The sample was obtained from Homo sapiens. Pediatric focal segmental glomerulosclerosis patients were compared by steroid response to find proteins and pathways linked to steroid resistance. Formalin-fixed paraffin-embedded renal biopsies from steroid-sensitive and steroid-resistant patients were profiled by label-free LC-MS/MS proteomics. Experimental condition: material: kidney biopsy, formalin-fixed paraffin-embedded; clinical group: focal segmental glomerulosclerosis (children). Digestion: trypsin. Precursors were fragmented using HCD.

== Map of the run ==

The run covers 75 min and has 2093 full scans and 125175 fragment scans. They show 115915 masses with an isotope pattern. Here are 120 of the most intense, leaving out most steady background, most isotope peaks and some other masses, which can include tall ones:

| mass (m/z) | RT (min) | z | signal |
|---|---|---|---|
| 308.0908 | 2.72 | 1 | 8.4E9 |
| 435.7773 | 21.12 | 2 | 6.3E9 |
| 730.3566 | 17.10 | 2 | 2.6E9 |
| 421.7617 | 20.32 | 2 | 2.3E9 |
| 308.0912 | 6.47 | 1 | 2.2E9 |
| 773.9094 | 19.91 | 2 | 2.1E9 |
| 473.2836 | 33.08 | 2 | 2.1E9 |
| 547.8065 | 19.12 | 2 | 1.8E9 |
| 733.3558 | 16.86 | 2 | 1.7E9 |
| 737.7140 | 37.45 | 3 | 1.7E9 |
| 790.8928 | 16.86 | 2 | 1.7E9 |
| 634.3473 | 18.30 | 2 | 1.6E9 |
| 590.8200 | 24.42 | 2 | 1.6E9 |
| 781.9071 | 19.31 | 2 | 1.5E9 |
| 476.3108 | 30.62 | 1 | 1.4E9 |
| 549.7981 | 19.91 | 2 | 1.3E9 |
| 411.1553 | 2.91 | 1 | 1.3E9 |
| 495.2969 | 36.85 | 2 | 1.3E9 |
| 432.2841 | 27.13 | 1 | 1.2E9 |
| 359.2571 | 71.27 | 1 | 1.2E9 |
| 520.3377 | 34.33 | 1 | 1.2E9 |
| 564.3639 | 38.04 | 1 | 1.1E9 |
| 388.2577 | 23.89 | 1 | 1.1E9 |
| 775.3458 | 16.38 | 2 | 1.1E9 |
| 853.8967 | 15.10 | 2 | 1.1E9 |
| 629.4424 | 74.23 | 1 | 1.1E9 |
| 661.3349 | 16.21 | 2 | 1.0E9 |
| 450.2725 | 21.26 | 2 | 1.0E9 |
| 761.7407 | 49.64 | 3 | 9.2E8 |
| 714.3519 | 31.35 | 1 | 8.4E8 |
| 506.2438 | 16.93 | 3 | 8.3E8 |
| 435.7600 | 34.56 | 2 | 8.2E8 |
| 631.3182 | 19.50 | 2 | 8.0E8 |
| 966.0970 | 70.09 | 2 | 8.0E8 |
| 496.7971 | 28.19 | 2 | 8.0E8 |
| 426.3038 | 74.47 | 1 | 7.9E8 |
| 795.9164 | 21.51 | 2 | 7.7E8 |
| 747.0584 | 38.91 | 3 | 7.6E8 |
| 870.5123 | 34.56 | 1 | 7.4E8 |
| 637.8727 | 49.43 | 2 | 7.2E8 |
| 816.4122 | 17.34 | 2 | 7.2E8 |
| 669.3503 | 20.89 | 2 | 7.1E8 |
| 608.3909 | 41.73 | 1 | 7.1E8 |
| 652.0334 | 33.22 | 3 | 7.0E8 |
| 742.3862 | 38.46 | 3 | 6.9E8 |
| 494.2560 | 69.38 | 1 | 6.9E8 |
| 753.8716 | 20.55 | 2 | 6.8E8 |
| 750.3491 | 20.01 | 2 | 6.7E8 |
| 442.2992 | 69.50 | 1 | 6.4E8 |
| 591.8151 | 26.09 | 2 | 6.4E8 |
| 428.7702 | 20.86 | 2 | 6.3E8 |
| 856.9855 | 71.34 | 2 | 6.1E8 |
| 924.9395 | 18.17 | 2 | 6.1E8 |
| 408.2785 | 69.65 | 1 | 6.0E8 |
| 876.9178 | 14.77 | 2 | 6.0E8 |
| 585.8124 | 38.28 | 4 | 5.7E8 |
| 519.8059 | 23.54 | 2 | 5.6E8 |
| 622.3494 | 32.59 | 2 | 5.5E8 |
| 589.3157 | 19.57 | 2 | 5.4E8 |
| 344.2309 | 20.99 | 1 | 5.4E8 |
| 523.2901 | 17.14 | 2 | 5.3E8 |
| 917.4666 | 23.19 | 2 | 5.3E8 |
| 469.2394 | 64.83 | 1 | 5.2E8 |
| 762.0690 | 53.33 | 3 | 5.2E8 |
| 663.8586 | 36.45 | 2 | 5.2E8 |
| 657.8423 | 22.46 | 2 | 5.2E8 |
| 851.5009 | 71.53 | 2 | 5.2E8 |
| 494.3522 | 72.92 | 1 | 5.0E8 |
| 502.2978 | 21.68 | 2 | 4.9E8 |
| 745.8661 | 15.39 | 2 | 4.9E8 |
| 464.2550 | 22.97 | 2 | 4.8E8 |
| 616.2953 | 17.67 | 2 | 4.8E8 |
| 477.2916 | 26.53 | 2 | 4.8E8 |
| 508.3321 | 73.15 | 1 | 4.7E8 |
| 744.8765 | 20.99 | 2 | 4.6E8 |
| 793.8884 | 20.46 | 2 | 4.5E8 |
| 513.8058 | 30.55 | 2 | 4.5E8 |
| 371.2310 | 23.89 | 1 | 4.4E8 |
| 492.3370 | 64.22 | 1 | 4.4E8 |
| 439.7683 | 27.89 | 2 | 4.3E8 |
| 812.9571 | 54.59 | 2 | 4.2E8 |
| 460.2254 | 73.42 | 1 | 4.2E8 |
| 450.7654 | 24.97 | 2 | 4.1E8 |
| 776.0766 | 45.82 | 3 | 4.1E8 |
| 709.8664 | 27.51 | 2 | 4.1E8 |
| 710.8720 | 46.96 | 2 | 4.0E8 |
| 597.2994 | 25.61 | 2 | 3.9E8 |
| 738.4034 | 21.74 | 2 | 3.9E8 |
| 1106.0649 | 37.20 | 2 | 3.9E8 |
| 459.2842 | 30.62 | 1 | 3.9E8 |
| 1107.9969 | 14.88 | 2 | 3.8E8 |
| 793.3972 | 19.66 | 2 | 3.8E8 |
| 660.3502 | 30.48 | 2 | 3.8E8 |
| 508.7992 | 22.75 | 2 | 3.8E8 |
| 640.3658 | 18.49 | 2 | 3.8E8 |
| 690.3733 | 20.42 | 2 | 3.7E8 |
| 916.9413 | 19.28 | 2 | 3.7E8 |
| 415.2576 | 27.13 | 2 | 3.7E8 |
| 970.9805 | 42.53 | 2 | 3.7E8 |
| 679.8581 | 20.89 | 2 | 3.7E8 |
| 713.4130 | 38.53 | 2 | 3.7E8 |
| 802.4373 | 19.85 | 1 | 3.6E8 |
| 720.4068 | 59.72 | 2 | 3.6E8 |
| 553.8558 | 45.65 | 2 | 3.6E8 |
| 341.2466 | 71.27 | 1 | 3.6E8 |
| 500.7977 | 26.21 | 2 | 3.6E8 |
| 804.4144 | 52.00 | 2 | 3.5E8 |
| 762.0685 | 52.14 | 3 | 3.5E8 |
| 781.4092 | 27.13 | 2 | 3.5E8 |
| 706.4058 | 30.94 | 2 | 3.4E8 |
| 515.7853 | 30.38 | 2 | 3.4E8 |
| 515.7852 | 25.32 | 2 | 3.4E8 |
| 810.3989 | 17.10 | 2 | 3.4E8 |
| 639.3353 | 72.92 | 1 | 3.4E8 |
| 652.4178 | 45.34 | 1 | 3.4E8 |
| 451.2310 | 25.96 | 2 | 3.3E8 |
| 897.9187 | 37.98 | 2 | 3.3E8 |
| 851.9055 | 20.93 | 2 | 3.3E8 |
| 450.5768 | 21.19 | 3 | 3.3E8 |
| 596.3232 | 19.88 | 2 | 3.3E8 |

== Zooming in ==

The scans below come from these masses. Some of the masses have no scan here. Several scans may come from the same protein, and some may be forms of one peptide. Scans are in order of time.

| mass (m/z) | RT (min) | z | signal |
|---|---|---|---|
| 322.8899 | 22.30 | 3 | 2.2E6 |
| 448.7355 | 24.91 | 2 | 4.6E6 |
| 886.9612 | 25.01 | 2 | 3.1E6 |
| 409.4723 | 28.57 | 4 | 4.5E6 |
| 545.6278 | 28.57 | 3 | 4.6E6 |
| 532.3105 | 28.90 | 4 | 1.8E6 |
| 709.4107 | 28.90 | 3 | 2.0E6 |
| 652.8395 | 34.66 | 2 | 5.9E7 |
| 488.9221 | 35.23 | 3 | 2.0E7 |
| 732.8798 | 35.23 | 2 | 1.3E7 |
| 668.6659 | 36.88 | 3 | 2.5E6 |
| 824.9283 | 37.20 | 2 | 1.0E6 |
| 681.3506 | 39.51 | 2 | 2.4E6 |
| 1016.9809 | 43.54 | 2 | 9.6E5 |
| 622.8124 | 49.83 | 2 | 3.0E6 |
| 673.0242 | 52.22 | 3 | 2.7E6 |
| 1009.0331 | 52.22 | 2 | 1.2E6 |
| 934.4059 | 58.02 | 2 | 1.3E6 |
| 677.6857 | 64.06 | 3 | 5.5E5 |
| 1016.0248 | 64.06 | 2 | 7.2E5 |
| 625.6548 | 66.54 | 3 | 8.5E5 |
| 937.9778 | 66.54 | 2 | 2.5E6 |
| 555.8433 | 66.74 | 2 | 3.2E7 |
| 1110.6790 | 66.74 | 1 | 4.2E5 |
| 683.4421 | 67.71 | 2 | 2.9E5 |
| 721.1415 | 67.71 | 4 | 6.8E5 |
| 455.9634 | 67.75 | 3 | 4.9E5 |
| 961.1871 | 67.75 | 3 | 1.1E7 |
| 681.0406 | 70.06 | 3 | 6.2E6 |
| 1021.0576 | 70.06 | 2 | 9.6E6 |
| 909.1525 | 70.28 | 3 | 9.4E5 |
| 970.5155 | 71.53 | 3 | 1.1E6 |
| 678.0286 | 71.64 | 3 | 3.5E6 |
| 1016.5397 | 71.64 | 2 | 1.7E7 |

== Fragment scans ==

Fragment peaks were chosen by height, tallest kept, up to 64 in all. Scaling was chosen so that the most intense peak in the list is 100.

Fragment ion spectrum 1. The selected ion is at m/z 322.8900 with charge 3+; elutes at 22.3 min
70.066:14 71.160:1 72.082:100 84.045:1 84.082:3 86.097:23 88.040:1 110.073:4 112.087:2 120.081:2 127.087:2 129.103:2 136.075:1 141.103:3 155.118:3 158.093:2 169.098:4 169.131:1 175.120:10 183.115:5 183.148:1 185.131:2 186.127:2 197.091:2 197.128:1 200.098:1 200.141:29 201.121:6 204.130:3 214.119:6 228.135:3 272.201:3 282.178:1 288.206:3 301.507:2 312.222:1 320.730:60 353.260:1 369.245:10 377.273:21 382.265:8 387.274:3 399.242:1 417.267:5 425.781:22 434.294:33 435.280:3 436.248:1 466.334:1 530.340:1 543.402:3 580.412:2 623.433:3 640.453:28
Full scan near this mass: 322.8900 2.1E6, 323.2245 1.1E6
First choice: VNIPK(+28.03)VLR
Estimated confidence: 90%
From: Clathrin heavy chain 1 (CLTC, Q00610) (or a close relative)
Explained peaks: imm(P) = 70.066, imm(V) = 72.082, imm(L/I) = 86.097, imm(R-NH3) = 112.087, y1-NH3 = 158.093, y1 = 175.120, a2 = 186.127, b2-NH3 = 197.091, int(NI-CO) = 200.141, b2 = 214.119, int(NI) = 228.135, y4 2+ = 272.201, y2 = 288.206, y5 2+ = 320.730, y6 2+ = 377.273, y3 = 387.274, y7-NH3 2+ = 425.781, y7 2+ = 434.294, y4 = 543.402, y5-NH3 = 623.433, y5 = 640.453

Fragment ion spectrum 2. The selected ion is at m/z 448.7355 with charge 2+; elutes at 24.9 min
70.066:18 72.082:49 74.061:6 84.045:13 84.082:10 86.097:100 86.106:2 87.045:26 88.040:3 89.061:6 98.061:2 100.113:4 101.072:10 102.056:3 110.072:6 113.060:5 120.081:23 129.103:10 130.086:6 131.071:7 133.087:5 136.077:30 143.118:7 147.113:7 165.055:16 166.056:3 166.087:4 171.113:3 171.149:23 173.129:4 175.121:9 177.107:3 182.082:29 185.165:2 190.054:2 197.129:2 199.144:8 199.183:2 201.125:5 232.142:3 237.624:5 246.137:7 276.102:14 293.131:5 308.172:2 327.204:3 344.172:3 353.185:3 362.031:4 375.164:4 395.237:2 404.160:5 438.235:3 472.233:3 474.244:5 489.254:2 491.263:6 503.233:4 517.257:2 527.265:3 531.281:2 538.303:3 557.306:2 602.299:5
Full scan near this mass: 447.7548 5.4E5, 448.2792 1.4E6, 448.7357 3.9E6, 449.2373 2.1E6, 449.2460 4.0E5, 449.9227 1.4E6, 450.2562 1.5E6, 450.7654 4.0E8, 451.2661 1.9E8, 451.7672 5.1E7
First choice: VVGAM(+15.99)QLY
Estimated confidence: 65%
Next best: something else (prob. 35%)
From: Clathrin heavy chain 1 (CLTC, Q00610) (or a close relative), if the peptide is right
Explained peaks: imm(V) = 72.082, imm(Q-NH3) = 84.045, imm(L/I) = 86.097, imm(Q) = 101.072, imm(Y) = 136.077, a2 = 171.149, y1 = 182.082, b2 = 199.144, int(M(+15.99)Q) = 276.102, b4 = 327.204, int(GAM(+15.99)Q) = 404.160, b5 = 474.244, b6-CH4SO = 538.303, b6 = 602.299

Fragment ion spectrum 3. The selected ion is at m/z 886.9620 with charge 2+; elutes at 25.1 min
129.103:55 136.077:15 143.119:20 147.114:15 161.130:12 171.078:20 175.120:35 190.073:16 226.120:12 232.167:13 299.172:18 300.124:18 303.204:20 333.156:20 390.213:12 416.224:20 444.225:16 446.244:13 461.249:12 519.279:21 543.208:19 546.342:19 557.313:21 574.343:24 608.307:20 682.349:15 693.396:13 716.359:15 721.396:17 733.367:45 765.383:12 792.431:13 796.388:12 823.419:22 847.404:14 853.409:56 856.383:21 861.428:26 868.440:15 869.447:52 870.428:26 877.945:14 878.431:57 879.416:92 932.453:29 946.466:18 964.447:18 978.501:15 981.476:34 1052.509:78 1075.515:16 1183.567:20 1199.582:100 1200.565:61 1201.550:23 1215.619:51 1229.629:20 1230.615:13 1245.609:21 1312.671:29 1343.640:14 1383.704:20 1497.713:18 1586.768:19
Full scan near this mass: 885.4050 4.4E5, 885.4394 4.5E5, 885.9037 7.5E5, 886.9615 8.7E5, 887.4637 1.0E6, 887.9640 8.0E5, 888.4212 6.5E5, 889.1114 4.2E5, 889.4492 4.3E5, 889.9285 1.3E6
First choice: no peptide assigned

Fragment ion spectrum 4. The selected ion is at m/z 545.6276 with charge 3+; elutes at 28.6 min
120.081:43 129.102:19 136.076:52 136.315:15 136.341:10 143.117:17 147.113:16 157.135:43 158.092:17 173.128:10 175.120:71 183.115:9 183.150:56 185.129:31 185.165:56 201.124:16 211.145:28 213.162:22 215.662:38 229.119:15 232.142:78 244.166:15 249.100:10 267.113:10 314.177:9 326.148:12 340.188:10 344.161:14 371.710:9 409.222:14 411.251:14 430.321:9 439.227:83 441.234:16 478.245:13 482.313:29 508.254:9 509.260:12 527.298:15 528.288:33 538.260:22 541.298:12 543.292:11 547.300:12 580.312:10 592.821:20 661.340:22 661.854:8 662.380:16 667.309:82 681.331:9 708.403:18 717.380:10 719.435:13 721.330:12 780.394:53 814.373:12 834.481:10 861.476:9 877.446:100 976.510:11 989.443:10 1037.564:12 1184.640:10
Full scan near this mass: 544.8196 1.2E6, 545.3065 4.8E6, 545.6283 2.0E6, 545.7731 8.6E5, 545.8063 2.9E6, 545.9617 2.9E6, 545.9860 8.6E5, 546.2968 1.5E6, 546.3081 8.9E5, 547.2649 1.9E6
First choice: ALEHFTDLYDIK(+14.02)R
Estimated confidence: 85%
Next best: something else (prob. 15%)
From: Clathrin heavy chain 1 (CLTC, Q00610)
Explained peaks: imm(F) = 120.081, imm(Y) = 136.076, a2 = 157.135, y1-NH3 = 158.092, y1 = 175.120, b2 = 185.129, y3 2+ = 215.662, b3 = 314.177, y6 2+ = 411.251, y3 = 430.321, y10 3+ = 441.234, y9 2+ = 592.821, y10 2+ = 661.340, b6-H2O = 681.331, y5 = 708.403, b7 = 814.373, y8 = 1037.564, y9 = 1184.640

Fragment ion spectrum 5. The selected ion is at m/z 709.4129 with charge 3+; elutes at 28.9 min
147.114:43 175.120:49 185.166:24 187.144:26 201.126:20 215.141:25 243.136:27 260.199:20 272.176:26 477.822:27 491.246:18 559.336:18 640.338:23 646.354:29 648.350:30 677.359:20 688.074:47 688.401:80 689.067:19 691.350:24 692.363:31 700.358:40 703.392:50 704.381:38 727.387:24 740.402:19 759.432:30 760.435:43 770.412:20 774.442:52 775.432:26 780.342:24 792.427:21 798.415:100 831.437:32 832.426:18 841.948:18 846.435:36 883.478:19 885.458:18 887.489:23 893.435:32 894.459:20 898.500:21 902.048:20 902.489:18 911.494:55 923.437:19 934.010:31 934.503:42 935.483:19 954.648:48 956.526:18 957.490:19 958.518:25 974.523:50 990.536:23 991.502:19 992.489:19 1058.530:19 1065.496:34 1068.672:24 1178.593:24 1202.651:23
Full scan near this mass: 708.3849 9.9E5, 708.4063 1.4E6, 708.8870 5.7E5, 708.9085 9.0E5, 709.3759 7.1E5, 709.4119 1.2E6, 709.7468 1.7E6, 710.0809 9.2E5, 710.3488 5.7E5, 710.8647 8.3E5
First choice: RPISADSAIM(+15.99)NPASK(+28.03)VIALK
Estimated confidence: 85%
Next best: something else (prob. 15%)
From: Clathrin heavy chain 1 (CLTC, Q00610)
Explained peaks: y1 = 147.114, b3-H2O 2+ = 175.120, y2 = 260.199, y9 2+ = 477.822, b6 = 640.338, precursor-CH4SO 3+ = 688.074, precursor-H2O 3+ = 703.392, b7 = 727.387, a8 = 770.412, b15 2+ = 792.427, b8 = 798.415, b16 2+ = 841.948, b9-NH3 = 894.459, b17 2+ = 898.500, b9 = 911.494, b18 2+ = 934.010, b18 2+ M+1 = 934.503, y9 = 954.648, b19 2+ = 990.536, b10 = 1058.530, y10 = 1068.672

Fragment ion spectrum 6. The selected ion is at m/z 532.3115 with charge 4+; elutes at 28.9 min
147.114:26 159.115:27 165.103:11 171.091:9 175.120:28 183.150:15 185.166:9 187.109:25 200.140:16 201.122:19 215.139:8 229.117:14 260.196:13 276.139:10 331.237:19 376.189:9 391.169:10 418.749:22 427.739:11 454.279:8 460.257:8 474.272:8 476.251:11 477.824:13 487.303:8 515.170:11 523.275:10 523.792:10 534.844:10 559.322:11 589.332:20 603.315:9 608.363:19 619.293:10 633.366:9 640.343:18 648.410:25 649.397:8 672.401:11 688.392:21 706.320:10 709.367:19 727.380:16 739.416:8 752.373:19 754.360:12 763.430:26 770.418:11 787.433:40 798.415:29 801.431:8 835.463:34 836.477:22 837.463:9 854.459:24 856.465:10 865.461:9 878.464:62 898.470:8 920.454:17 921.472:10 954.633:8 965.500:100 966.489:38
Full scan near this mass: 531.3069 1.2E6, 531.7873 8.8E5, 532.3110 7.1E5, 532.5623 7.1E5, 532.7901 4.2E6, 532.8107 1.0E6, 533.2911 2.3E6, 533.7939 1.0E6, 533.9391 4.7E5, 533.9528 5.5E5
The same neutral mass as scan 5, at another charge and at about the same time. Recurring here: scan 5's b6, b7, b8, y1, y2, y9 and y9 2+.
First choice: RPISADSAIM(+15.99)NPASK(+28.03)VIALK
Estimated confidence: 80%
Next best: something else (prob. 20%)
From: Clathrin heavy chain 1 (CLTC, Q00610), if the peptide is right
Explained peaks: y1 = 147.114, b3-H2O 2+ = 175.120, y2 = 260.196, y3 = 331.237, b4 = 454.279, y9 2+ = 477.824, y10 2+ = 534.844, y11 2+ = 608.363, b6 = 640.343, b7-H2O = 709.367, b7 = 727.380, a8 = 770.418, b8 = 798.415, y9 = 954.633

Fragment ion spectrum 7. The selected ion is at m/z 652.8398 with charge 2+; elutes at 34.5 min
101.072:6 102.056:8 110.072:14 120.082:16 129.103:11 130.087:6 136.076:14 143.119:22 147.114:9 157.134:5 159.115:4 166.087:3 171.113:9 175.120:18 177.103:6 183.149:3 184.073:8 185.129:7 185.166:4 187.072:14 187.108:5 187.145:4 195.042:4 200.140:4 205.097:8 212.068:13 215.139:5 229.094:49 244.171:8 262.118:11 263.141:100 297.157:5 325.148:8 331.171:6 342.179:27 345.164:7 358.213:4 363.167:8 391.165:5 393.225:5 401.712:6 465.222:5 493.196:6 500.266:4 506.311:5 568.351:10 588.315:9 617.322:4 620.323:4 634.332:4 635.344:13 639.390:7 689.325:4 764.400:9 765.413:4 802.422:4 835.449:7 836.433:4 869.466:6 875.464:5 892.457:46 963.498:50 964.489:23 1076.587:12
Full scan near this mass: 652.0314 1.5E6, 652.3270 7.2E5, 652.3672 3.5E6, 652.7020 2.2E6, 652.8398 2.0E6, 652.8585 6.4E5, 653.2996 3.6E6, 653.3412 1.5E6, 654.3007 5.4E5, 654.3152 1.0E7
First choice: NNLAGAEELFAR
Estimated confidence: 99%
From: Clathrin heavy chain 1 (CLTC, Q00610)
Explained peaks: imm(E) = 102.056, imm(F) = 120.082, y1 = 175.120, b2-NH3 = 212.068, b2 = 229.094, b3-NH3 = 325.148, b3 = 342.179, y3 = 393.225, y4 = 506.311, y5 = 635.344, y6 = 764.400, y8 = 892.457, y9 = 963.498, y10 = 1076.587

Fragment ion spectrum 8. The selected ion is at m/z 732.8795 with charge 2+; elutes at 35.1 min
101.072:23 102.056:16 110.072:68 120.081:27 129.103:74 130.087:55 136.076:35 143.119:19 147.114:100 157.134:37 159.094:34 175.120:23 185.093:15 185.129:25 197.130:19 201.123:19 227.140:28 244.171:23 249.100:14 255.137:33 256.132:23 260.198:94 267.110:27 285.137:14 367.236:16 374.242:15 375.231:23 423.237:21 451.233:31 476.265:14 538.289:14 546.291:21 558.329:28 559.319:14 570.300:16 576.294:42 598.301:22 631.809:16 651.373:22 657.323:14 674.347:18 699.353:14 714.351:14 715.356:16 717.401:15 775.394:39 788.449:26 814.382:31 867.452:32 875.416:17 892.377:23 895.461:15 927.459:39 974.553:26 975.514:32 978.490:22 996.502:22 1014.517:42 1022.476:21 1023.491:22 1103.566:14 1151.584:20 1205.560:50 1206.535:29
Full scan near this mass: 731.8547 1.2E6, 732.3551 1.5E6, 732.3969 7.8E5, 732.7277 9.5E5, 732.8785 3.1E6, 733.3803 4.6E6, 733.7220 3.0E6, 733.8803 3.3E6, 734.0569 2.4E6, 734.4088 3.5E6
Compared with scan 4, this peptide measures about 170.12 Da lighter. Shared peaks include scan 4's b2 and b7. Shifted by that mass, divided by the ion's charge: that scan's y3 to 260.198 (y2 here), y5 to 538.289 (y4 here), y8 to 867.452 (y7 here), y9 to 1014.517 (y8 here), y10 2+ to 576.294 (y9 2+ here).
First choice: ALEHFTDLYDIK
Estimated confidence: 99%
From: Clathrin heavy chain 1 (CLTC, Q00610)
Explained peaks: imm(E) = 102.056, imm(H) = 110.072, imm(F) = 120.081, y1-H2O = 129.103, y1-NH3 = 130.087, imm(Y) = 136.076, y1 = 147.114, a2 = 157.134, b2 = 185.129, int(EH-H2O) = 249.100, y2 = 260.198, int(EH) = 267.110, int(HF) = 285.137, y3 = 375.231, a4 = 423.237, b4 = 451.233, y4 = 538.289, y9 2+ = 576.294, b5 = 598.301, y10-H2O 2+ = 631.809, y5 = 651.373, b6 = 699.353, b7 = 814.382, y7 = 867.452, b8 = 927.459, y8-H2O = 996.502, y8 = 1014.517, y9 = 1151.584, b10 = 1205.560
Looks chimeric with: VPVAVQGEDTVQSLTQGDGVAK [z=3] - b2 = 197.130, b4 = 367.236, y4 = 374.242, y6 = 546.291, y7 = 674.347, y8 = 775.394, b9 = 895.461, y10 = 975.514

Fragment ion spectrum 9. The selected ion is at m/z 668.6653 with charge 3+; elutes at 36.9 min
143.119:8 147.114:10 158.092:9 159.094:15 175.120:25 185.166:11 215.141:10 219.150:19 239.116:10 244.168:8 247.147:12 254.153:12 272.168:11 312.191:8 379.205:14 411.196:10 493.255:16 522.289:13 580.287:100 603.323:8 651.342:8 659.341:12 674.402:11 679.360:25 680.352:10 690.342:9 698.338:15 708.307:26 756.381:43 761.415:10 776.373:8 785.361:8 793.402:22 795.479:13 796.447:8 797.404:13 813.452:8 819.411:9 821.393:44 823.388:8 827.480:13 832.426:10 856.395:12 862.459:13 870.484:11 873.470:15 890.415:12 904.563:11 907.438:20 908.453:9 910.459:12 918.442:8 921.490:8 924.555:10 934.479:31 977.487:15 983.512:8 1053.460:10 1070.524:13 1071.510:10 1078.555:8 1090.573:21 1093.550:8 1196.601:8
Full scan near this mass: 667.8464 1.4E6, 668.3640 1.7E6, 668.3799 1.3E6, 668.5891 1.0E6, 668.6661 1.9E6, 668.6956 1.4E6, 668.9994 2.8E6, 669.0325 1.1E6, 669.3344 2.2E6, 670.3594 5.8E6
First choice: MYDAAK(+27.99)LLYNNVSNFGR
Estimated confidence: 45%
Next best: (+27.99)-MYDAAKLLYNNVSNFGR (prob. 40%); something else (prob. 15%)
Too few site-determining ions to place the modification firmly.
From: Clathrin heavy chain 1 (CLTC, Q00610)
Explained peaks for the leading candidate: y1-NH3 = 158.092, y1 = 175.120, y3 = 379.205, b7 2+ = 411.196, y4 = 493.255, y5 = 580.287, y6 = 679.360, b6 = 708.307, y7-NH3 = 776.373, y7 = 793.402, b7 = 821.393, y8-NH3 = 890.415, y8 = 907.438, b8 = 934.479, y9 = 1070.524

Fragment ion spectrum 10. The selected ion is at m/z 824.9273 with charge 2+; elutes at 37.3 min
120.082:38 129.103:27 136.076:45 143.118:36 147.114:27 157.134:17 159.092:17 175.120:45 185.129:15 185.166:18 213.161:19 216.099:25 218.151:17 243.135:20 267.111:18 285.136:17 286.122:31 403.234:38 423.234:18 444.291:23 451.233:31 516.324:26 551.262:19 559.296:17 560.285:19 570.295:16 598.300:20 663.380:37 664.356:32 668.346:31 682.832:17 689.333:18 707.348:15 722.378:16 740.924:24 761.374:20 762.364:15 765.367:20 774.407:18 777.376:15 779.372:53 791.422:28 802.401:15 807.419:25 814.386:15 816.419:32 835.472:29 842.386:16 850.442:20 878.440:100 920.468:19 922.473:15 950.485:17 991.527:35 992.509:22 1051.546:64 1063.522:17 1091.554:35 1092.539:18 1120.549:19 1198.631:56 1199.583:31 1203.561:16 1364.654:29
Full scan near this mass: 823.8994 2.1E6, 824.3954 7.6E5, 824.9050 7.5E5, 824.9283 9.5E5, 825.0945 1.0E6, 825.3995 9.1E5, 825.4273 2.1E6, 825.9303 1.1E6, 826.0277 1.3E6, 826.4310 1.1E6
Relative to scan 4, this peptide measures about 13.98 Da heavier. The peaks in common include that scan's b2, b7 and y1. Shifted by that mass, divided by the ion's charge: scan 4's y3 to 444.291, y5 to 722.378, y8 to 1051.546, y9 to 1198.631, y10 2+ to 668.346.
First choice: ALEHFTDLYDIK(+27.99)R
Estimated confidence: 90%
From: Clathrin heavy chain 1 (CLTC, Q00610)
Explained peaks: imm(F) = 120.082, imm(Y) = 136.076, a2 = 157.134, y1 = 175.120, b2 = 185.129, a4 = 423.234, y3 = 444.291, b4 = 451.233, b5 = 598.300, y10 2+ = 668.346, y5 = 722.378, b7 = 814.386, precursor-NH3 2+ = 816.419, y6 = 835.472, y7 = 950.485, y8 = 1051.546, y9 = 1198.631

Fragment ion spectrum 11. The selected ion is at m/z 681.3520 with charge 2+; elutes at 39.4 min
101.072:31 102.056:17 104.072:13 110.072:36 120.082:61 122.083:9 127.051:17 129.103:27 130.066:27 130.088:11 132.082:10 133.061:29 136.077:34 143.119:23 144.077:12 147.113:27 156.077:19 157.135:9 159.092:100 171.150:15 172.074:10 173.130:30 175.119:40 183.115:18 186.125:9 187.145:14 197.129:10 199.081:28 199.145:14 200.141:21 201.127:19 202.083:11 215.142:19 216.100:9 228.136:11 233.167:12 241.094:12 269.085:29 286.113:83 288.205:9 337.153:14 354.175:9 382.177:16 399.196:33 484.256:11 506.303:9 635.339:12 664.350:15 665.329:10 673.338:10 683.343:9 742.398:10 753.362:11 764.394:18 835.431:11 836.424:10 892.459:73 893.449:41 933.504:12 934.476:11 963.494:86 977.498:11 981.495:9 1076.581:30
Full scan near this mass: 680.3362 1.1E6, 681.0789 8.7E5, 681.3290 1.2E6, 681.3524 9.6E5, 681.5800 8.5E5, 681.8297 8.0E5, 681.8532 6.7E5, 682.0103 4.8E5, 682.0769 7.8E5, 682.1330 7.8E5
Relative to scan 7, this peptide measures about 57.02 Da heavier. The peaks in common include that scan's y1, y4, y5, y6, y8, y9 and y10. Moved by the same mass: scan 7's b2 to 286.113, b3 to 399.196.
First choice: (+57.02)-NNLAGAEELFAR
Estimated confidence: 80%
Next best: something else (prob. 20%)
From: Clathrin heavy chain 1 (CLTC, Q00610), if the peptide is right
Explained peaks: imm(E) = 102.056, imm(F) = 120.082, a1 = 144.077, b1 = 172.074, y1 = 175.119, b2-NH3 = 269.085, b2 = 286.113, b3-NH3 = 382.177, b3 = 399.196, y4 = 506.303, y5 = 635.339, y6 = 764.394, y7 = 835.431, y8 = 892.459, y9 = 963.494, y10 = 1076.581

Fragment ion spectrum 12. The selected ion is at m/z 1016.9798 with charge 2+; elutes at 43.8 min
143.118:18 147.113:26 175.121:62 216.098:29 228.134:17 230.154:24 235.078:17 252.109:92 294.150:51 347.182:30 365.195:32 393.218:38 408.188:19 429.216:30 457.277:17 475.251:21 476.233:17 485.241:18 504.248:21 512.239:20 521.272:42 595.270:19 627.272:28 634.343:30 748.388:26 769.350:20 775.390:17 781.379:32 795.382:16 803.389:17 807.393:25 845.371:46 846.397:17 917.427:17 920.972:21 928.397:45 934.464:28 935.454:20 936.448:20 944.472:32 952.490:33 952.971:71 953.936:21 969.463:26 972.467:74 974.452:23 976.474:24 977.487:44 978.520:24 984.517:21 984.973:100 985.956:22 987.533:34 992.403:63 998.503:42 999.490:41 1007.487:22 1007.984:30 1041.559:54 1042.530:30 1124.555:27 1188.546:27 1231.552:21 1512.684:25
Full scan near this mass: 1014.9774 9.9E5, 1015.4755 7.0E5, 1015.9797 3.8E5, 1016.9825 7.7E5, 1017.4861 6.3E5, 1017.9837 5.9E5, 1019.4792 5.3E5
First choice: HNIM(+31.99)DFAMPYFIQVM(+15.99)K
Estimated confidence: 55%
Next best: HNIMDFAM(+31.99)PYFIQVM(+15.99)K (prob. 35%)
Too few site-determining ions to place the modification firmly.
From: Clathrin heavy chain 1 (CLTC, Q00610)
Explained peaks for the leading candidate: y1 = 147.113, b2-NH3 = 235.078, b2 = 252.109, y2 = 294.150, b3-H2O = 347.182, b3 = 365.195, y3 = 393.218, y4-CH4SO = 457.277, y4-NH3 = 504.248, y4 = 521.272, precursor-CH4SO 2+ = 984.973, b8 = 992.403, precursor-H2O 2+ = 1007.984, y8 = 1041.559, b12 = 1512.684

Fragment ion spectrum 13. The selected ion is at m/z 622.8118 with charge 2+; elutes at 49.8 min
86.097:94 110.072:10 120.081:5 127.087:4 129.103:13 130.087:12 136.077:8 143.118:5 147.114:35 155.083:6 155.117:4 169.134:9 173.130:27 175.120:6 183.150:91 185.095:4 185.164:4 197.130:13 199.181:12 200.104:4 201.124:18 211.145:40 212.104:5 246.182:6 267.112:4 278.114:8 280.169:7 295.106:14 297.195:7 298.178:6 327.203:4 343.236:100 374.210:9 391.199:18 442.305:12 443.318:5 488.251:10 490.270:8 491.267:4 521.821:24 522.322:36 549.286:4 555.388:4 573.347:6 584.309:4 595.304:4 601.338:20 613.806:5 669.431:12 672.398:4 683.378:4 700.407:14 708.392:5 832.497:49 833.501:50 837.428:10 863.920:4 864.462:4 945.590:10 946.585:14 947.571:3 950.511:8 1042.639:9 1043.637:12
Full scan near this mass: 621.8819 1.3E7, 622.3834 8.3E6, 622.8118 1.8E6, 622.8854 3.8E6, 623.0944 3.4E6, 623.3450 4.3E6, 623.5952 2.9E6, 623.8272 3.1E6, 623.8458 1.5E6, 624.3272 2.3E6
First choice: no peptide assigned

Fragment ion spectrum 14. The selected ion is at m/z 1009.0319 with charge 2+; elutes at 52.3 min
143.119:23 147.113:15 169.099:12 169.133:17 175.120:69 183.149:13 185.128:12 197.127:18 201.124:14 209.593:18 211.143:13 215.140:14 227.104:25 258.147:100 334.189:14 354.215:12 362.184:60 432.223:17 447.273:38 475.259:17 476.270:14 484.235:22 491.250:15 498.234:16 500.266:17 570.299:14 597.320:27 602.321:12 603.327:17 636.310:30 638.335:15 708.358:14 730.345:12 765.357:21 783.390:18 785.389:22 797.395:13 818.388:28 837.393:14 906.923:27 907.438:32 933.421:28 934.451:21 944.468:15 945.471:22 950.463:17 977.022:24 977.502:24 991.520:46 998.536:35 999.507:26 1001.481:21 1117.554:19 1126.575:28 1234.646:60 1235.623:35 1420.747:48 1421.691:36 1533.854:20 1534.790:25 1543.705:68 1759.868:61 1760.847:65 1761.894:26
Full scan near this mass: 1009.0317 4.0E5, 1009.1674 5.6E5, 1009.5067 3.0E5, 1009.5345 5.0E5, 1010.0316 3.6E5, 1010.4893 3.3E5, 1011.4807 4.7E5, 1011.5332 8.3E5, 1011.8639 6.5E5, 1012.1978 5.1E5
First choice: K(+14.02)DPELWGSVLLESNPYR
Estimated confidence: 85%
Next best: something else (prob. 15%)
From: Clathrin heavy chain 1 (CLTC, Q00610)
Explained peaks: y1 = 175.120, b2 = 258.147, b4 = 484.235, b10 2+ = 570.299, b5 = 597.320, y5 = 636.310, y6 = 765.357, b6 = 783.390, y8 = 991.520, y11 = 1234.646, y12 = 1420.747, y15 = 1759.868

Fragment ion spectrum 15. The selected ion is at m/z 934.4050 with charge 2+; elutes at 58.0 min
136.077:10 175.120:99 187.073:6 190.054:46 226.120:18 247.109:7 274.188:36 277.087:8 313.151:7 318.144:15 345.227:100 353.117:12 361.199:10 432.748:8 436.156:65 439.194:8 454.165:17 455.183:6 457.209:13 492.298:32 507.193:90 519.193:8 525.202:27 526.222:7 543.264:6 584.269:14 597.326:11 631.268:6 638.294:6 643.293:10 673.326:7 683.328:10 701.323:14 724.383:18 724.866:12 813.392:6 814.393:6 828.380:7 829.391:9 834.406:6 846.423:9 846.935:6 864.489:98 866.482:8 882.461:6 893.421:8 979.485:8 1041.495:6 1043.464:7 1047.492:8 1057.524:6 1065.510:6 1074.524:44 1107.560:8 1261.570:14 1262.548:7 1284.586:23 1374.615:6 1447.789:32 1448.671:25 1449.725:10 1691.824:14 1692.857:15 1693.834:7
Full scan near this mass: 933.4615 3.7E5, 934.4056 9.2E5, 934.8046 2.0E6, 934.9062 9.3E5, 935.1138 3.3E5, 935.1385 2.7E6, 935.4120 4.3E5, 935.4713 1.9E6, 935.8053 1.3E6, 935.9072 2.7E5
First choice: M(+15.99)EGNAEESTLFC(+47.98)FAVR
Estimated confidence: 40%
Next best: something else (prob. 60%)
From: Clathrin heavy chain 1 (CLTC, Q00610), if the peptide is right
Explained peaks: y1 = 175.120, y2 = 274.188, b2 = 277.087, y3 = 345.227, y4 = 492.298, b5 = 519.193, y5 = 643.293

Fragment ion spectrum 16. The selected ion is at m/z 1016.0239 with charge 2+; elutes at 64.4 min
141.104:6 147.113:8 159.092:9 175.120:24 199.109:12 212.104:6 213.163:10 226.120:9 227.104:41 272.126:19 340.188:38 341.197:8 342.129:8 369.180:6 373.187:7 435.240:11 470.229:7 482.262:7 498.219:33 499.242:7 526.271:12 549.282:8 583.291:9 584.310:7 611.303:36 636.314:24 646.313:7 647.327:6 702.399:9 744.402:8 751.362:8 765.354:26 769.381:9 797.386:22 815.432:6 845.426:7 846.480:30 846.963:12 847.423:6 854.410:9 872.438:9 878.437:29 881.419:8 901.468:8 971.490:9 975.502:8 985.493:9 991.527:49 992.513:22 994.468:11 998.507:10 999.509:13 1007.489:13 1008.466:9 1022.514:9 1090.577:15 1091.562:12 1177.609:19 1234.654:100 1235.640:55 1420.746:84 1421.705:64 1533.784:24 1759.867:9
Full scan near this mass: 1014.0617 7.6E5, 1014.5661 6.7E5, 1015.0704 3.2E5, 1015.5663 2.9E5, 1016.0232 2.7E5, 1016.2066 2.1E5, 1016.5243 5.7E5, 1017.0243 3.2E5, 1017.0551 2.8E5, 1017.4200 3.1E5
Against scan 14, this peptide measures about 13.98 Da heavier. The peaks in common include scan 14's y1, y5, y6, y8, y11, y12 and y15. Shifted by that mass: that scan's b2 to 272.126, b4 to 498.219, b5 to 611.303, b6 to 797.386.
First choice: K(+27.99)DPELWGSVLLESNPYR
Estimated confidence: 85%
Next best: something else (prob. 15%)
From: Clathrin heavy chain 1 (CLTC, Q00610)
Explained peaks: imm(W) = 159.092, y1 = 175.120, int(PE-CO) = 199.109, int(NP) = 212.104, int(VL) = 213.163, int(PE) = 227.104, b2 = 272.126, int(PEL) = 340.188, int(DPE) = 342.129, b3 = 369.180, y3 = 435.240, a4 = 470.229, b4 = 498.219, int(PELW) = 526.271, y4 = 549.282, int(PELWG) = 583.291, b5 = 611.303, y5 = 636.314, y6 = 765.354, b6 = 797.386, b15 2+ = 847.423, b7 = 854.410, y7 = 878.437, y8 = 991.527, precursor-NH3 2+ = 1007.489, b9-H2O = 1022.514, y9 = 1090.577, y10 = 1177.609, y11 = 1234.654, y12 = 1420.746, y13 = 1533.784, y15 = 1759.867

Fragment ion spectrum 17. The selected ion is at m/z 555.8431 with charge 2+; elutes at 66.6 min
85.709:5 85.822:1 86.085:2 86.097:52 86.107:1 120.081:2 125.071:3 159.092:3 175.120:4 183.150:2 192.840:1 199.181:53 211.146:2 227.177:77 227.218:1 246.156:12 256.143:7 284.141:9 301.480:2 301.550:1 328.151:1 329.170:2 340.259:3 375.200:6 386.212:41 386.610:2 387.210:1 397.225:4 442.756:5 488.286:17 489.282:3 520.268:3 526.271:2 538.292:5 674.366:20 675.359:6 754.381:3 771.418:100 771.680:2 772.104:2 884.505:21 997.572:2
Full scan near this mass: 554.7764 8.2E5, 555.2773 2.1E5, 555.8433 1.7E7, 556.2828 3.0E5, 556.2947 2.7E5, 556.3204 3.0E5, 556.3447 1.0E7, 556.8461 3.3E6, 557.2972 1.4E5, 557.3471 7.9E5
First choice: LLLPWLEAR
Estimated confidence: 99%
From: Clathrin heavy chain 1 (CLTC, Q00610)
Explained peaks: imm(L/I) = 86.097, imm(W) = 159.092, y1 = 175.120, int(LP-CO) = 183.150, a2 = 199.181, int(LP) = 211.146, b2 = 227.177, y2 = 246.156, int(PW-CO) = 256.143, int(PW) = 284.141, y5-NH3 2+ = 329.170, b3 = 340.259, y3 = 375.200, y6 2+ = 386.212, int(LPW) = 397.225, y7 2+ = 442.756, y4 = 488.286, int(PWLE) = 526.271, y5 = 674.366, y6-NH3 = 754.381, y6 = 771.418, y7 = 884.505, y8 = 997.572

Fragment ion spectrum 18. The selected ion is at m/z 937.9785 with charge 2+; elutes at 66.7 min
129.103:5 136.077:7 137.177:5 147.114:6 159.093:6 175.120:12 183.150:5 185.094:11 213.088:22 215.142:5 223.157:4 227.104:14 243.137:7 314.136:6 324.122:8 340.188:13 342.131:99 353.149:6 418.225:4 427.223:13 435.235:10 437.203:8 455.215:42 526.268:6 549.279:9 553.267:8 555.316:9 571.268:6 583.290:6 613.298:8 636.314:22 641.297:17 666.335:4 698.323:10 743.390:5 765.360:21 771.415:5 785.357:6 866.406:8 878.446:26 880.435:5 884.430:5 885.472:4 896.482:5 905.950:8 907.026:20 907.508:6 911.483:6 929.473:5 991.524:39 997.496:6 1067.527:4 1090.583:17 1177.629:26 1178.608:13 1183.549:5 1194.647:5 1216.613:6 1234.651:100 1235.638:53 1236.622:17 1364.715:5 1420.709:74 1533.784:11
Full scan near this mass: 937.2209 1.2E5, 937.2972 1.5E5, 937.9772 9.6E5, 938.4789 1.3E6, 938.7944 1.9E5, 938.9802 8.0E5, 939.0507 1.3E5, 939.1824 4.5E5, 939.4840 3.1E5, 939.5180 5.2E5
Against scan 14, this peptide measures about 142.11 Da lighter. Shared peaks include that scan's y1, y5, y6, y8 and y11. Moved by the same mass: that scan's b4 to 342.131 (b3 here), b5 to 455.215 (b4 here), b6 to 641.297 (b5 here).
First choice: DPELWGSVLLESNPYR
Estimated confidence: 99%
From: Clathrin heavy chain 1 (CLTC, Q00610)
Explained peaks: imm(Y) = 136.077, imm(W) = 159.093, y1 = 175.120, a2 = 185.094, b2 = 213.088, int(EL-CO) = 215.142, int(PE) = 227.104, int(EL) = 243.137, a3 = 314.136, b3-H2O = 324.122, int(PEL) = 340.188, b3 = 342.131, a4 = 427.223, y3 = 435.235, b4-H2O = 437.203, b4 = 455.215, int(PELW) = 526.268, y4 = 549.279, int(PELWG) = 583.290, a5 = 613.298, y5 = 636.314, b5 = 641.297, b6 = 698.323, y6 = 765.360, b7 = 785.357, b8-H2O = 866.406, y7 = 878.446, b8 = 884.430, precursor-NH3 2+ = 929.473, y8 = 991.524, b9 = 997.496, y9 = 1090.583, y10 = 1177.629, y11-H2O = 1216.613, y11 = 1234.651, y12 = 1420.709, y13 = 1533.784

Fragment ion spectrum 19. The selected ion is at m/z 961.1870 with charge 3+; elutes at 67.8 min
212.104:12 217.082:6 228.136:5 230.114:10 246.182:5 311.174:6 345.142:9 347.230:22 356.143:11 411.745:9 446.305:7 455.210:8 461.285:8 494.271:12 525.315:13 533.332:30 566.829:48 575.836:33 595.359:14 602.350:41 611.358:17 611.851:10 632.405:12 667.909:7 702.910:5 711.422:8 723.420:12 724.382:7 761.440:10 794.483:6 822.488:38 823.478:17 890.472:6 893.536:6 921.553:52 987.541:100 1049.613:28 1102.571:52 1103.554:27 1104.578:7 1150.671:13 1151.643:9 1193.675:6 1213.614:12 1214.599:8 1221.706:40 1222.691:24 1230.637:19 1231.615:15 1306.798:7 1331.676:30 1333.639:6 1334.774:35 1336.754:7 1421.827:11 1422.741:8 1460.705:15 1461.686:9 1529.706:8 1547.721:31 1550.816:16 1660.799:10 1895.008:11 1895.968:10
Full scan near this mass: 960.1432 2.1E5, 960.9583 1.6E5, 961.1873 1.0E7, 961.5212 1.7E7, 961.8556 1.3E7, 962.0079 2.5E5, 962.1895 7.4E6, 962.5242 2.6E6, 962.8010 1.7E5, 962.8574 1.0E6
First choice: RPLIDQVVQTALSETQDPEEVSVTVK
Estimated confidence: 99%
From: Clathrin heavy chain 1 (CLTC, Q00610)
Explained peaks: int(QT-H2O) = 212.104, int(SE) = 217.082, int(QV) = 228.136, int(QT) = 230.114, y2 = 246.182, int(TQD) = 345.142, y3 = 347.230, b7 2+ = 411.745, y4 = 446.305, b8 2+ = 461.285, y9 2+ = 494.271, b9 2+ = 525.315, y5 = 533.332, b10-H2O 2+ = 566.829, b10 2+ = 575.836, b5 = 595.359, b11-H2O 2+ = 602.350, b11 2+ = 611.358, y6 = 632.405, b12 2+ = 667.909, b13-NH3 2+ = 702.910, b13 2+ = 711.422, b6 = 723.420, y7 = 761.440, b7 = 822.488, y8 = 890.472, b8 = 921.553, y9 = 987.541, b9 = 1049.613, y10 = 1102.571, b10 = 1150.671, y11-NH3 = 1213.614, b11 = 1221.706, y11 = 1230.637, a12 = 1306.798, y12 = 1331.676, b12 = 1334.774, b13 = 1421.827, y13 = 1460.705, y14-H2O = 1529.706, y14 = 1547.721, y15 = 1660.799, b17 = 1895.008

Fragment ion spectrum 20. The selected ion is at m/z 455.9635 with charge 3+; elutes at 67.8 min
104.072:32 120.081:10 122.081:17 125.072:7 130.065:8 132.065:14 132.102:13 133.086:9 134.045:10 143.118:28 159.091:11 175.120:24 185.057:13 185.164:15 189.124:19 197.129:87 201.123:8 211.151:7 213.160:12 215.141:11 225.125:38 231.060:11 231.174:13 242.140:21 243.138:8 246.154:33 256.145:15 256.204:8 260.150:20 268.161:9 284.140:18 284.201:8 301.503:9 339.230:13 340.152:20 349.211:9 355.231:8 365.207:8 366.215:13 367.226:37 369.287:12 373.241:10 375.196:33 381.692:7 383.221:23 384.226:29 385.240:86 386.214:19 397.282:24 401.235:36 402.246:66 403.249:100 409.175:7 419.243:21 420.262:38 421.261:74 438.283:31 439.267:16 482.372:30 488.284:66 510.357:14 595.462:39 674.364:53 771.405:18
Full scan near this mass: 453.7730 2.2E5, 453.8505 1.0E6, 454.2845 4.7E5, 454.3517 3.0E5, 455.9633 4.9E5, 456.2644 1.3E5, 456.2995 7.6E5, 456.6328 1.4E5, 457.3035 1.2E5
Compared with scan 17, this peptide measures about 255.20 Da heavier. The peaks in common include that scan's y1, y2, y3, y4, y5, y6 and y6 2+. Moved by the same mass: that scan's b2 to 482.372 (b4 here), b3 to 595.462 (b5 here).
First choice: LK(+14.02)LLLPWLEAR
Estimated confidence: 90%
From: Clathrin heavy chain 1 (CLTC, Q00610)
Explained peaks: imm(W) = 159.091, y1 = 175.120, y2 = 246.154, b2 = 256.204, b3 = 369.287, y3 = 375.196, y6 2+ = 386.214, b4 = 482.372, y4 = 488.284, b5 = 595.462, y5 = 674.364, y6 = 771.405

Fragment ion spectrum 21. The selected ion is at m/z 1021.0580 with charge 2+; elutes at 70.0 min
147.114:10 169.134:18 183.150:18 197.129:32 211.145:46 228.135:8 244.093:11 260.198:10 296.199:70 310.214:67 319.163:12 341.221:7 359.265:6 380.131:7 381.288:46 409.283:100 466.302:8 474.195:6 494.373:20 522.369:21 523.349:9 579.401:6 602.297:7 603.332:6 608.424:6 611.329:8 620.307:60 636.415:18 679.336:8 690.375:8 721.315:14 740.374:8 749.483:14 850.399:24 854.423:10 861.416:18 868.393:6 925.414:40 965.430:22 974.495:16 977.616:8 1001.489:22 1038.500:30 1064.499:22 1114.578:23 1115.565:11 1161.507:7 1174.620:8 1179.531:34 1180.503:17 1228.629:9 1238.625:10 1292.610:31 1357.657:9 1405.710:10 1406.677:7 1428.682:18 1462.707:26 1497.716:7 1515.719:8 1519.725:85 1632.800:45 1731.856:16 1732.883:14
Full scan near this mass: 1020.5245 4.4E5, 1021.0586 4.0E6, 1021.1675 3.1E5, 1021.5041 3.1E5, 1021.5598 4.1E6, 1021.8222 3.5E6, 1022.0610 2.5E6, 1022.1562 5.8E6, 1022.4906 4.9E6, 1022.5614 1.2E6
First choice: LPVVIGGLLDVDC(+57.02)SEDVIK
Estimated confidence: 99%
From: Clathrin heavy chain 1 (CLTC, Q00610)
Explained peaks: y1 = 147.114, int(PV-CO) = 169.134, a2 = 183.150, int(PV) = 197.129, b2 = 211.145, int(IGG) = 228.135, y2 = 260.198, int(PVV) = 296.199, b3 = 310.214, int(IGGL) = 341.221, y3 = 359.265, a4 = 381.288, b4 = 409.283, int(PVVIG) = 466.302, a5 = 494.373, b5 = 522.369, y5 = 603.332, b7 = 636.415, y6 = 690.375, b8 = 749.483, y7 = 850.399, y8 = 965.430, b10 = 977.616, y9 = 1064.499, y10-H2O = 1161.507, y10 = 1179.531, y11 = 1292.610, y12 = 1405.710, y13 = 1462.707, y14 = 1519.725, y15 = 1632.800, y16 = 1731.856
Looks chimeric with: GVFHGIENFINEASYM(+15.99)SILGM(+15.99)TPGFGDK [z=3] - y3 = 319.163, b6 = 611.329, y6 = 620.307, b7 = 740.374, b8 = 854.423, y8 = 868.393, y9 = 925.414, b9 = 1001.489, y10 = 1038.500, b10 = 1114.578, b12 = 1357.657

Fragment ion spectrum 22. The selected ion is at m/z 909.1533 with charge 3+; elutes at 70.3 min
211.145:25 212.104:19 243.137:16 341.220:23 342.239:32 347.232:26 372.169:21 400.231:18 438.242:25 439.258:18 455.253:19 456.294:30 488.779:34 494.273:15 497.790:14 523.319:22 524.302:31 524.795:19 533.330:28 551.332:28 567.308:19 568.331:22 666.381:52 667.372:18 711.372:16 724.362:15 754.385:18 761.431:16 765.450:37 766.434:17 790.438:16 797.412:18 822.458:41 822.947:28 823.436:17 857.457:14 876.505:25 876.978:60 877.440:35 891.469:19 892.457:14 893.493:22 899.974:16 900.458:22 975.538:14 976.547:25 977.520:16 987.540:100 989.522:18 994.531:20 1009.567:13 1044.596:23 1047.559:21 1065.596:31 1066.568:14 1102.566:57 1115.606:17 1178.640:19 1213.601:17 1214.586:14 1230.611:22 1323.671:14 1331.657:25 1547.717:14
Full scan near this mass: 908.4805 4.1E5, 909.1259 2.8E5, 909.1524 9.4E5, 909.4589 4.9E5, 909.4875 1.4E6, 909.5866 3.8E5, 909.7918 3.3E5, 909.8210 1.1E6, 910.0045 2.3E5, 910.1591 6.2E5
Compared with scan 19, this peptide measures about 156.10 Da lighter. The peaks in common include that scan's y5, y7, y9, y9 2+, y10, y11, y12 and y14. Moved by the same mass: scan 19's b5 to 439.258 (b4 here), b6 to 567.308 (b5 here), b7 to 666.381 (b6 here), b8 to 765.450 (b7 here), b9 to 893.493 (b8 here).
First choice: PLIDQVVQTALSETQDPEEVSVTVK
Estimated confidence: 99%
From: Clathrin heavy chain 1 (CLTC, Q00610)
Explained peaks: b2 = 211.145, y3 = 347.232, b4 = 439.258, y9 2+ = 494.273, y5 = 533.330, b5 = 567.308, b6 = 666.381, y7 = 761.431, b7 = 765.450, b8 = 893.493, b9-H2O = 976.547, b9-NH3 = 977.520, y9 = 987.540, b10 = 1065.596, y10 = 1102.566, y11-NH3 = 1213.601, y11 = 1230.611, y12 = 1331.657, y14 = 1547.717

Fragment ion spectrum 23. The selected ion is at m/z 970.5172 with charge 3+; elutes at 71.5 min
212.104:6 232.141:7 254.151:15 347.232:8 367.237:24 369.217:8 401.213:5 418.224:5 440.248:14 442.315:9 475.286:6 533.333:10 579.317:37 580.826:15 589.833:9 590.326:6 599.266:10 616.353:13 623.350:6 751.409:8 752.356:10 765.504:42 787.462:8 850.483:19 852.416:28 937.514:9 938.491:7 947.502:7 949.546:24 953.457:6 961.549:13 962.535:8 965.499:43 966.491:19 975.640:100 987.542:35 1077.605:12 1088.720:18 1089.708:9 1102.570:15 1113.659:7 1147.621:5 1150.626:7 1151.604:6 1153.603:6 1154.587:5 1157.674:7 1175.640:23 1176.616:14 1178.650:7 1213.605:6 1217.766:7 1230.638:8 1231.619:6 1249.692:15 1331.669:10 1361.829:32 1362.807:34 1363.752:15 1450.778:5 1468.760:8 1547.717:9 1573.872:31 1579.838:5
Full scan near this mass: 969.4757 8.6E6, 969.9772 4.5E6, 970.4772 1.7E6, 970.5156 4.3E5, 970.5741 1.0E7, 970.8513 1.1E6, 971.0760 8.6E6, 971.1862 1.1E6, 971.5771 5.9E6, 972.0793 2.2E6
Relative to scan 19, this peptide measures about 27.99 Da heavier. Recurring here: that scan's y3, y5, y9, y10, y11, y12 and y14. Moved by the same mass, divided by the ion's charge: scan 19's b5 to 623.350, b6 to 751.409, b7 to 850.483, b8 to 949.546, b8 2+ to 475.286.
First choice: (+27.99)-RPLIDQVVQTALSETQDPEEVSVTVK
Estimated confidence: 55%
Next best: something else (prob. 45%)
From: Clathrin heavy chain 1 (CLTC, Q00610), if the peptide is right
Explained peaks: y3 = 347.232, b8 2+ = 475.286, y5 = 533.333, b10-H2O 2+ = 580.826, b10 2+ = 589.833, b11-H2O 2+ = 616.353, b5 = 623.350, b6 = 751.409, b7 = 850.483, b8 = 949.546, y9 = 987.542, b9 = 1077.605, y10 = 1102.570, b10 = 1178.650, y11-NH3 = 1213.605, y11 = 1230.638, b11 = 1249.692, y12 = 1331.669, y14 = 1547.717

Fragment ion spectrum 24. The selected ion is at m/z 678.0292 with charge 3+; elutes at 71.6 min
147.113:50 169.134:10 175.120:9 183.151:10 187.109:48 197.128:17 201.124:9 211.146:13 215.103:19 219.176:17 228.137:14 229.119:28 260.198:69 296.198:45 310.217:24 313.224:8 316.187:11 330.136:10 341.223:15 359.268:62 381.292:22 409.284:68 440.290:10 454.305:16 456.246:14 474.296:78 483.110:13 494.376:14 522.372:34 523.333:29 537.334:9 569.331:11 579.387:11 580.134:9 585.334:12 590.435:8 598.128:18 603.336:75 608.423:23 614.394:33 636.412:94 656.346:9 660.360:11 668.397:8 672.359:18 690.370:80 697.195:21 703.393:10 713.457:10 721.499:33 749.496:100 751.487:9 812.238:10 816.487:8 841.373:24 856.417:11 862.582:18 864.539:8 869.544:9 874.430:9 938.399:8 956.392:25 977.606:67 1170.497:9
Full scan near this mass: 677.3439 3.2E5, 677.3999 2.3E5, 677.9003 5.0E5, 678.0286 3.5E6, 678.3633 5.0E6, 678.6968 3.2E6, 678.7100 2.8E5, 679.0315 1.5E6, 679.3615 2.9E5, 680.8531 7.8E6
Compared with scan 21, the neutral mass is about 9.04 Da lighter. Recurring here: that scan's b7, b8, b10, y1, y2, y3, y5 and y6. Shifted by that mass: scan 21's y7 to 841.373, y8 to 956.392, y10 to 1170.497.
First choice: LPVVIGGLLDVDC(+47.98)SEDVIK
Estimated confidence: 90%
From: Clathrin heavy chain 1 (CLTC, Q00610)
Explained peaks: y1 = 147.113, int(PV-CO) = 169.134, a2 = 183.151, int(DV-CO) = 187.109, int(PV) = 197.128, int(LD-CO) = 201.124, b2 = 211.146, int(DV) = 215.103, int(IGG) = 228.137, int(LD) = 229.119, y2 = 260.198, int(PVV) = 296.198, b3 = 310.217, int(IGGL) = 341.223, y3 = 359.268, a4 = 381.292, b4 = 409.284, y4 = 474.296, a5 = 494.376, b5 = 522.372, b6 = 579.387, y5-H2O = 585.334, y5 = 603.336, b7 = 636.412, precursor-NH3 3+ = 672.359, y6 = 690.370, a8 = 721.499, b8 = 749.496, y7 = 841.373, b9 = 862.582, y8 = 956.392, b10 = 977.606, y10 = 1170.497

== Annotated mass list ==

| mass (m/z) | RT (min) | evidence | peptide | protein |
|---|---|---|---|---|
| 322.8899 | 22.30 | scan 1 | VNIPK(+28.03)VLR | CLTC (or a close relative) |
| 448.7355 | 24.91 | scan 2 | VVGAM(+15.99)QLY (uncertain) | CLTC (or a close relative), if the peptide is right |
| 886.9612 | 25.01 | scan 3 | unlabelled | - |
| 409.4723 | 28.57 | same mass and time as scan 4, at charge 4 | ALEHFTDLYDIK(+14.02)R | CLTC |
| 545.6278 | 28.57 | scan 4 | ALEHFTDLYDIK(+14.02)R | CLTC |
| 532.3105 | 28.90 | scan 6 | RPISADSAIM(+15.99)NPASK(+28.03)VIALK (uncertain) | CLTC, if the peptide is right |
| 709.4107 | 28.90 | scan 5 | RPISADSAIM(+15.99)NPASK(+28.03)VIALK | CLTC |
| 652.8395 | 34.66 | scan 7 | NNLAGAEELFAR | CLTC |
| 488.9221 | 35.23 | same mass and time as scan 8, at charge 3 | ALEHFTDLYDIK | CLTC |
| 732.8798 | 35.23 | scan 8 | ALEHFTDLYDIK | CLTC |
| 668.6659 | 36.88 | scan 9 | MYDAAK(+27.99)LLYNNVSNFGR (site uncertain) | CLTC |
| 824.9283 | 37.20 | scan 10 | ALEHFTDLYDIK(+27.99)R | CLTC |
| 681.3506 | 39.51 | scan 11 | (+57.02)-NNLAGAEELFAR (uncertain) | CLTC, if the peptide is right |
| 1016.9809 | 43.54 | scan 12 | HNIM(+31.99)DFAMPYFIQVM(+15.99)K (site uncertain) | CLTC |
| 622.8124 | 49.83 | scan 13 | unlabelled | - |
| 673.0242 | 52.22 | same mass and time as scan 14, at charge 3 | K(+14.02)DPELWGSVLLESNPYR | CLTC |
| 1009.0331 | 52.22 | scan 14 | K(+14.02)DPELWGSVLLESNPYR | CLTC |
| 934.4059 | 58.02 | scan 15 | M(+15.99)EGNAEESTLFC(+47.98)FAVR (only a guess) | CLTC, if the peptide is right |
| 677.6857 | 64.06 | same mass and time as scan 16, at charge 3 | K(+27.99)DPELWGSVLLESNPYR | CLTC |
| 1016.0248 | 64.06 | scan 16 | K(+27.99)DPELWGSVLLESNPYR | CLTC |
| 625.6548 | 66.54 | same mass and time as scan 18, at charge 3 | DPELWGSVLLESNPYR | CLTC |
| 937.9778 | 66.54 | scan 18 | DPELWGSVLLESNPYR | CLTC |
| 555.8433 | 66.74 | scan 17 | LLLPWLEAR | CLTC |
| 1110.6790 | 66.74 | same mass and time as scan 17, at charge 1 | LLLPWLEAR | CLTC |
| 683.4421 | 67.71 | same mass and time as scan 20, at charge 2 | LK(+14.02)LLLPWLEAR | CLTC |
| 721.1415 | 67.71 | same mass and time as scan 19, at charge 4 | RPLIDQVVQTALSETQDPEEVSVTVK | CLTC |
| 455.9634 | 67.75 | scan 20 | LK(+14.02)LLLPWLEAR | CLTC |
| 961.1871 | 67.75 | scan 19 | RPLIDQVVQTALSETQDPEEVSVTVK | CLTC |
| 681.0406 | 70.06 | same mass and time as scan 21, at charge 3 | LPVVIGGLLDVDC(+57.02)SEDVIK | CLTC |
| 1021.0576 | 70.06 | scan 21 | LPVVIGGLLDVDC(+57.02)SEDVIK | CLTC |
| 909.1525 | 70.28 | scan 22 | PLIDQVVQTALSETQDPEEVSVTVK | CLTC |
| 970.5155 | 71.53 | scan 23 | (+27.99)-RPLIDQVVQTALSETQDPEEVSVTVK (uncertain) | CLTC, if the peptide is right |
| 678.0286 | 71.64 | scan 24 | LPVVIGGLLDVDC(+47.98)SEDVIK | CLTC |
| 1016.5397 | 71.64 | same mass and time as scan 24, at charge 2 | LPVVIGGLLDVDC(+47.98)SEDVIK | CLTC |

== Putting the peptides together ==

- Scans 1, 4, 5, 7, 8, 9, 10, 12, 14, 16, 17, 18, 19, 20, 21, 22 and 24: 14 peptides of Clathrin heavy chain 1 (CLTC, Q00610). These scans cover residues 64-83, 355-366, 626-638, 812-830, 855-865, 951-993, 1210-1226, 1343-1350 and 1589-1604 of its 1675 residues. 1 of the peptides could also come from a close relative. Scans 2, 6, 11, 15 and 23 may belong here too.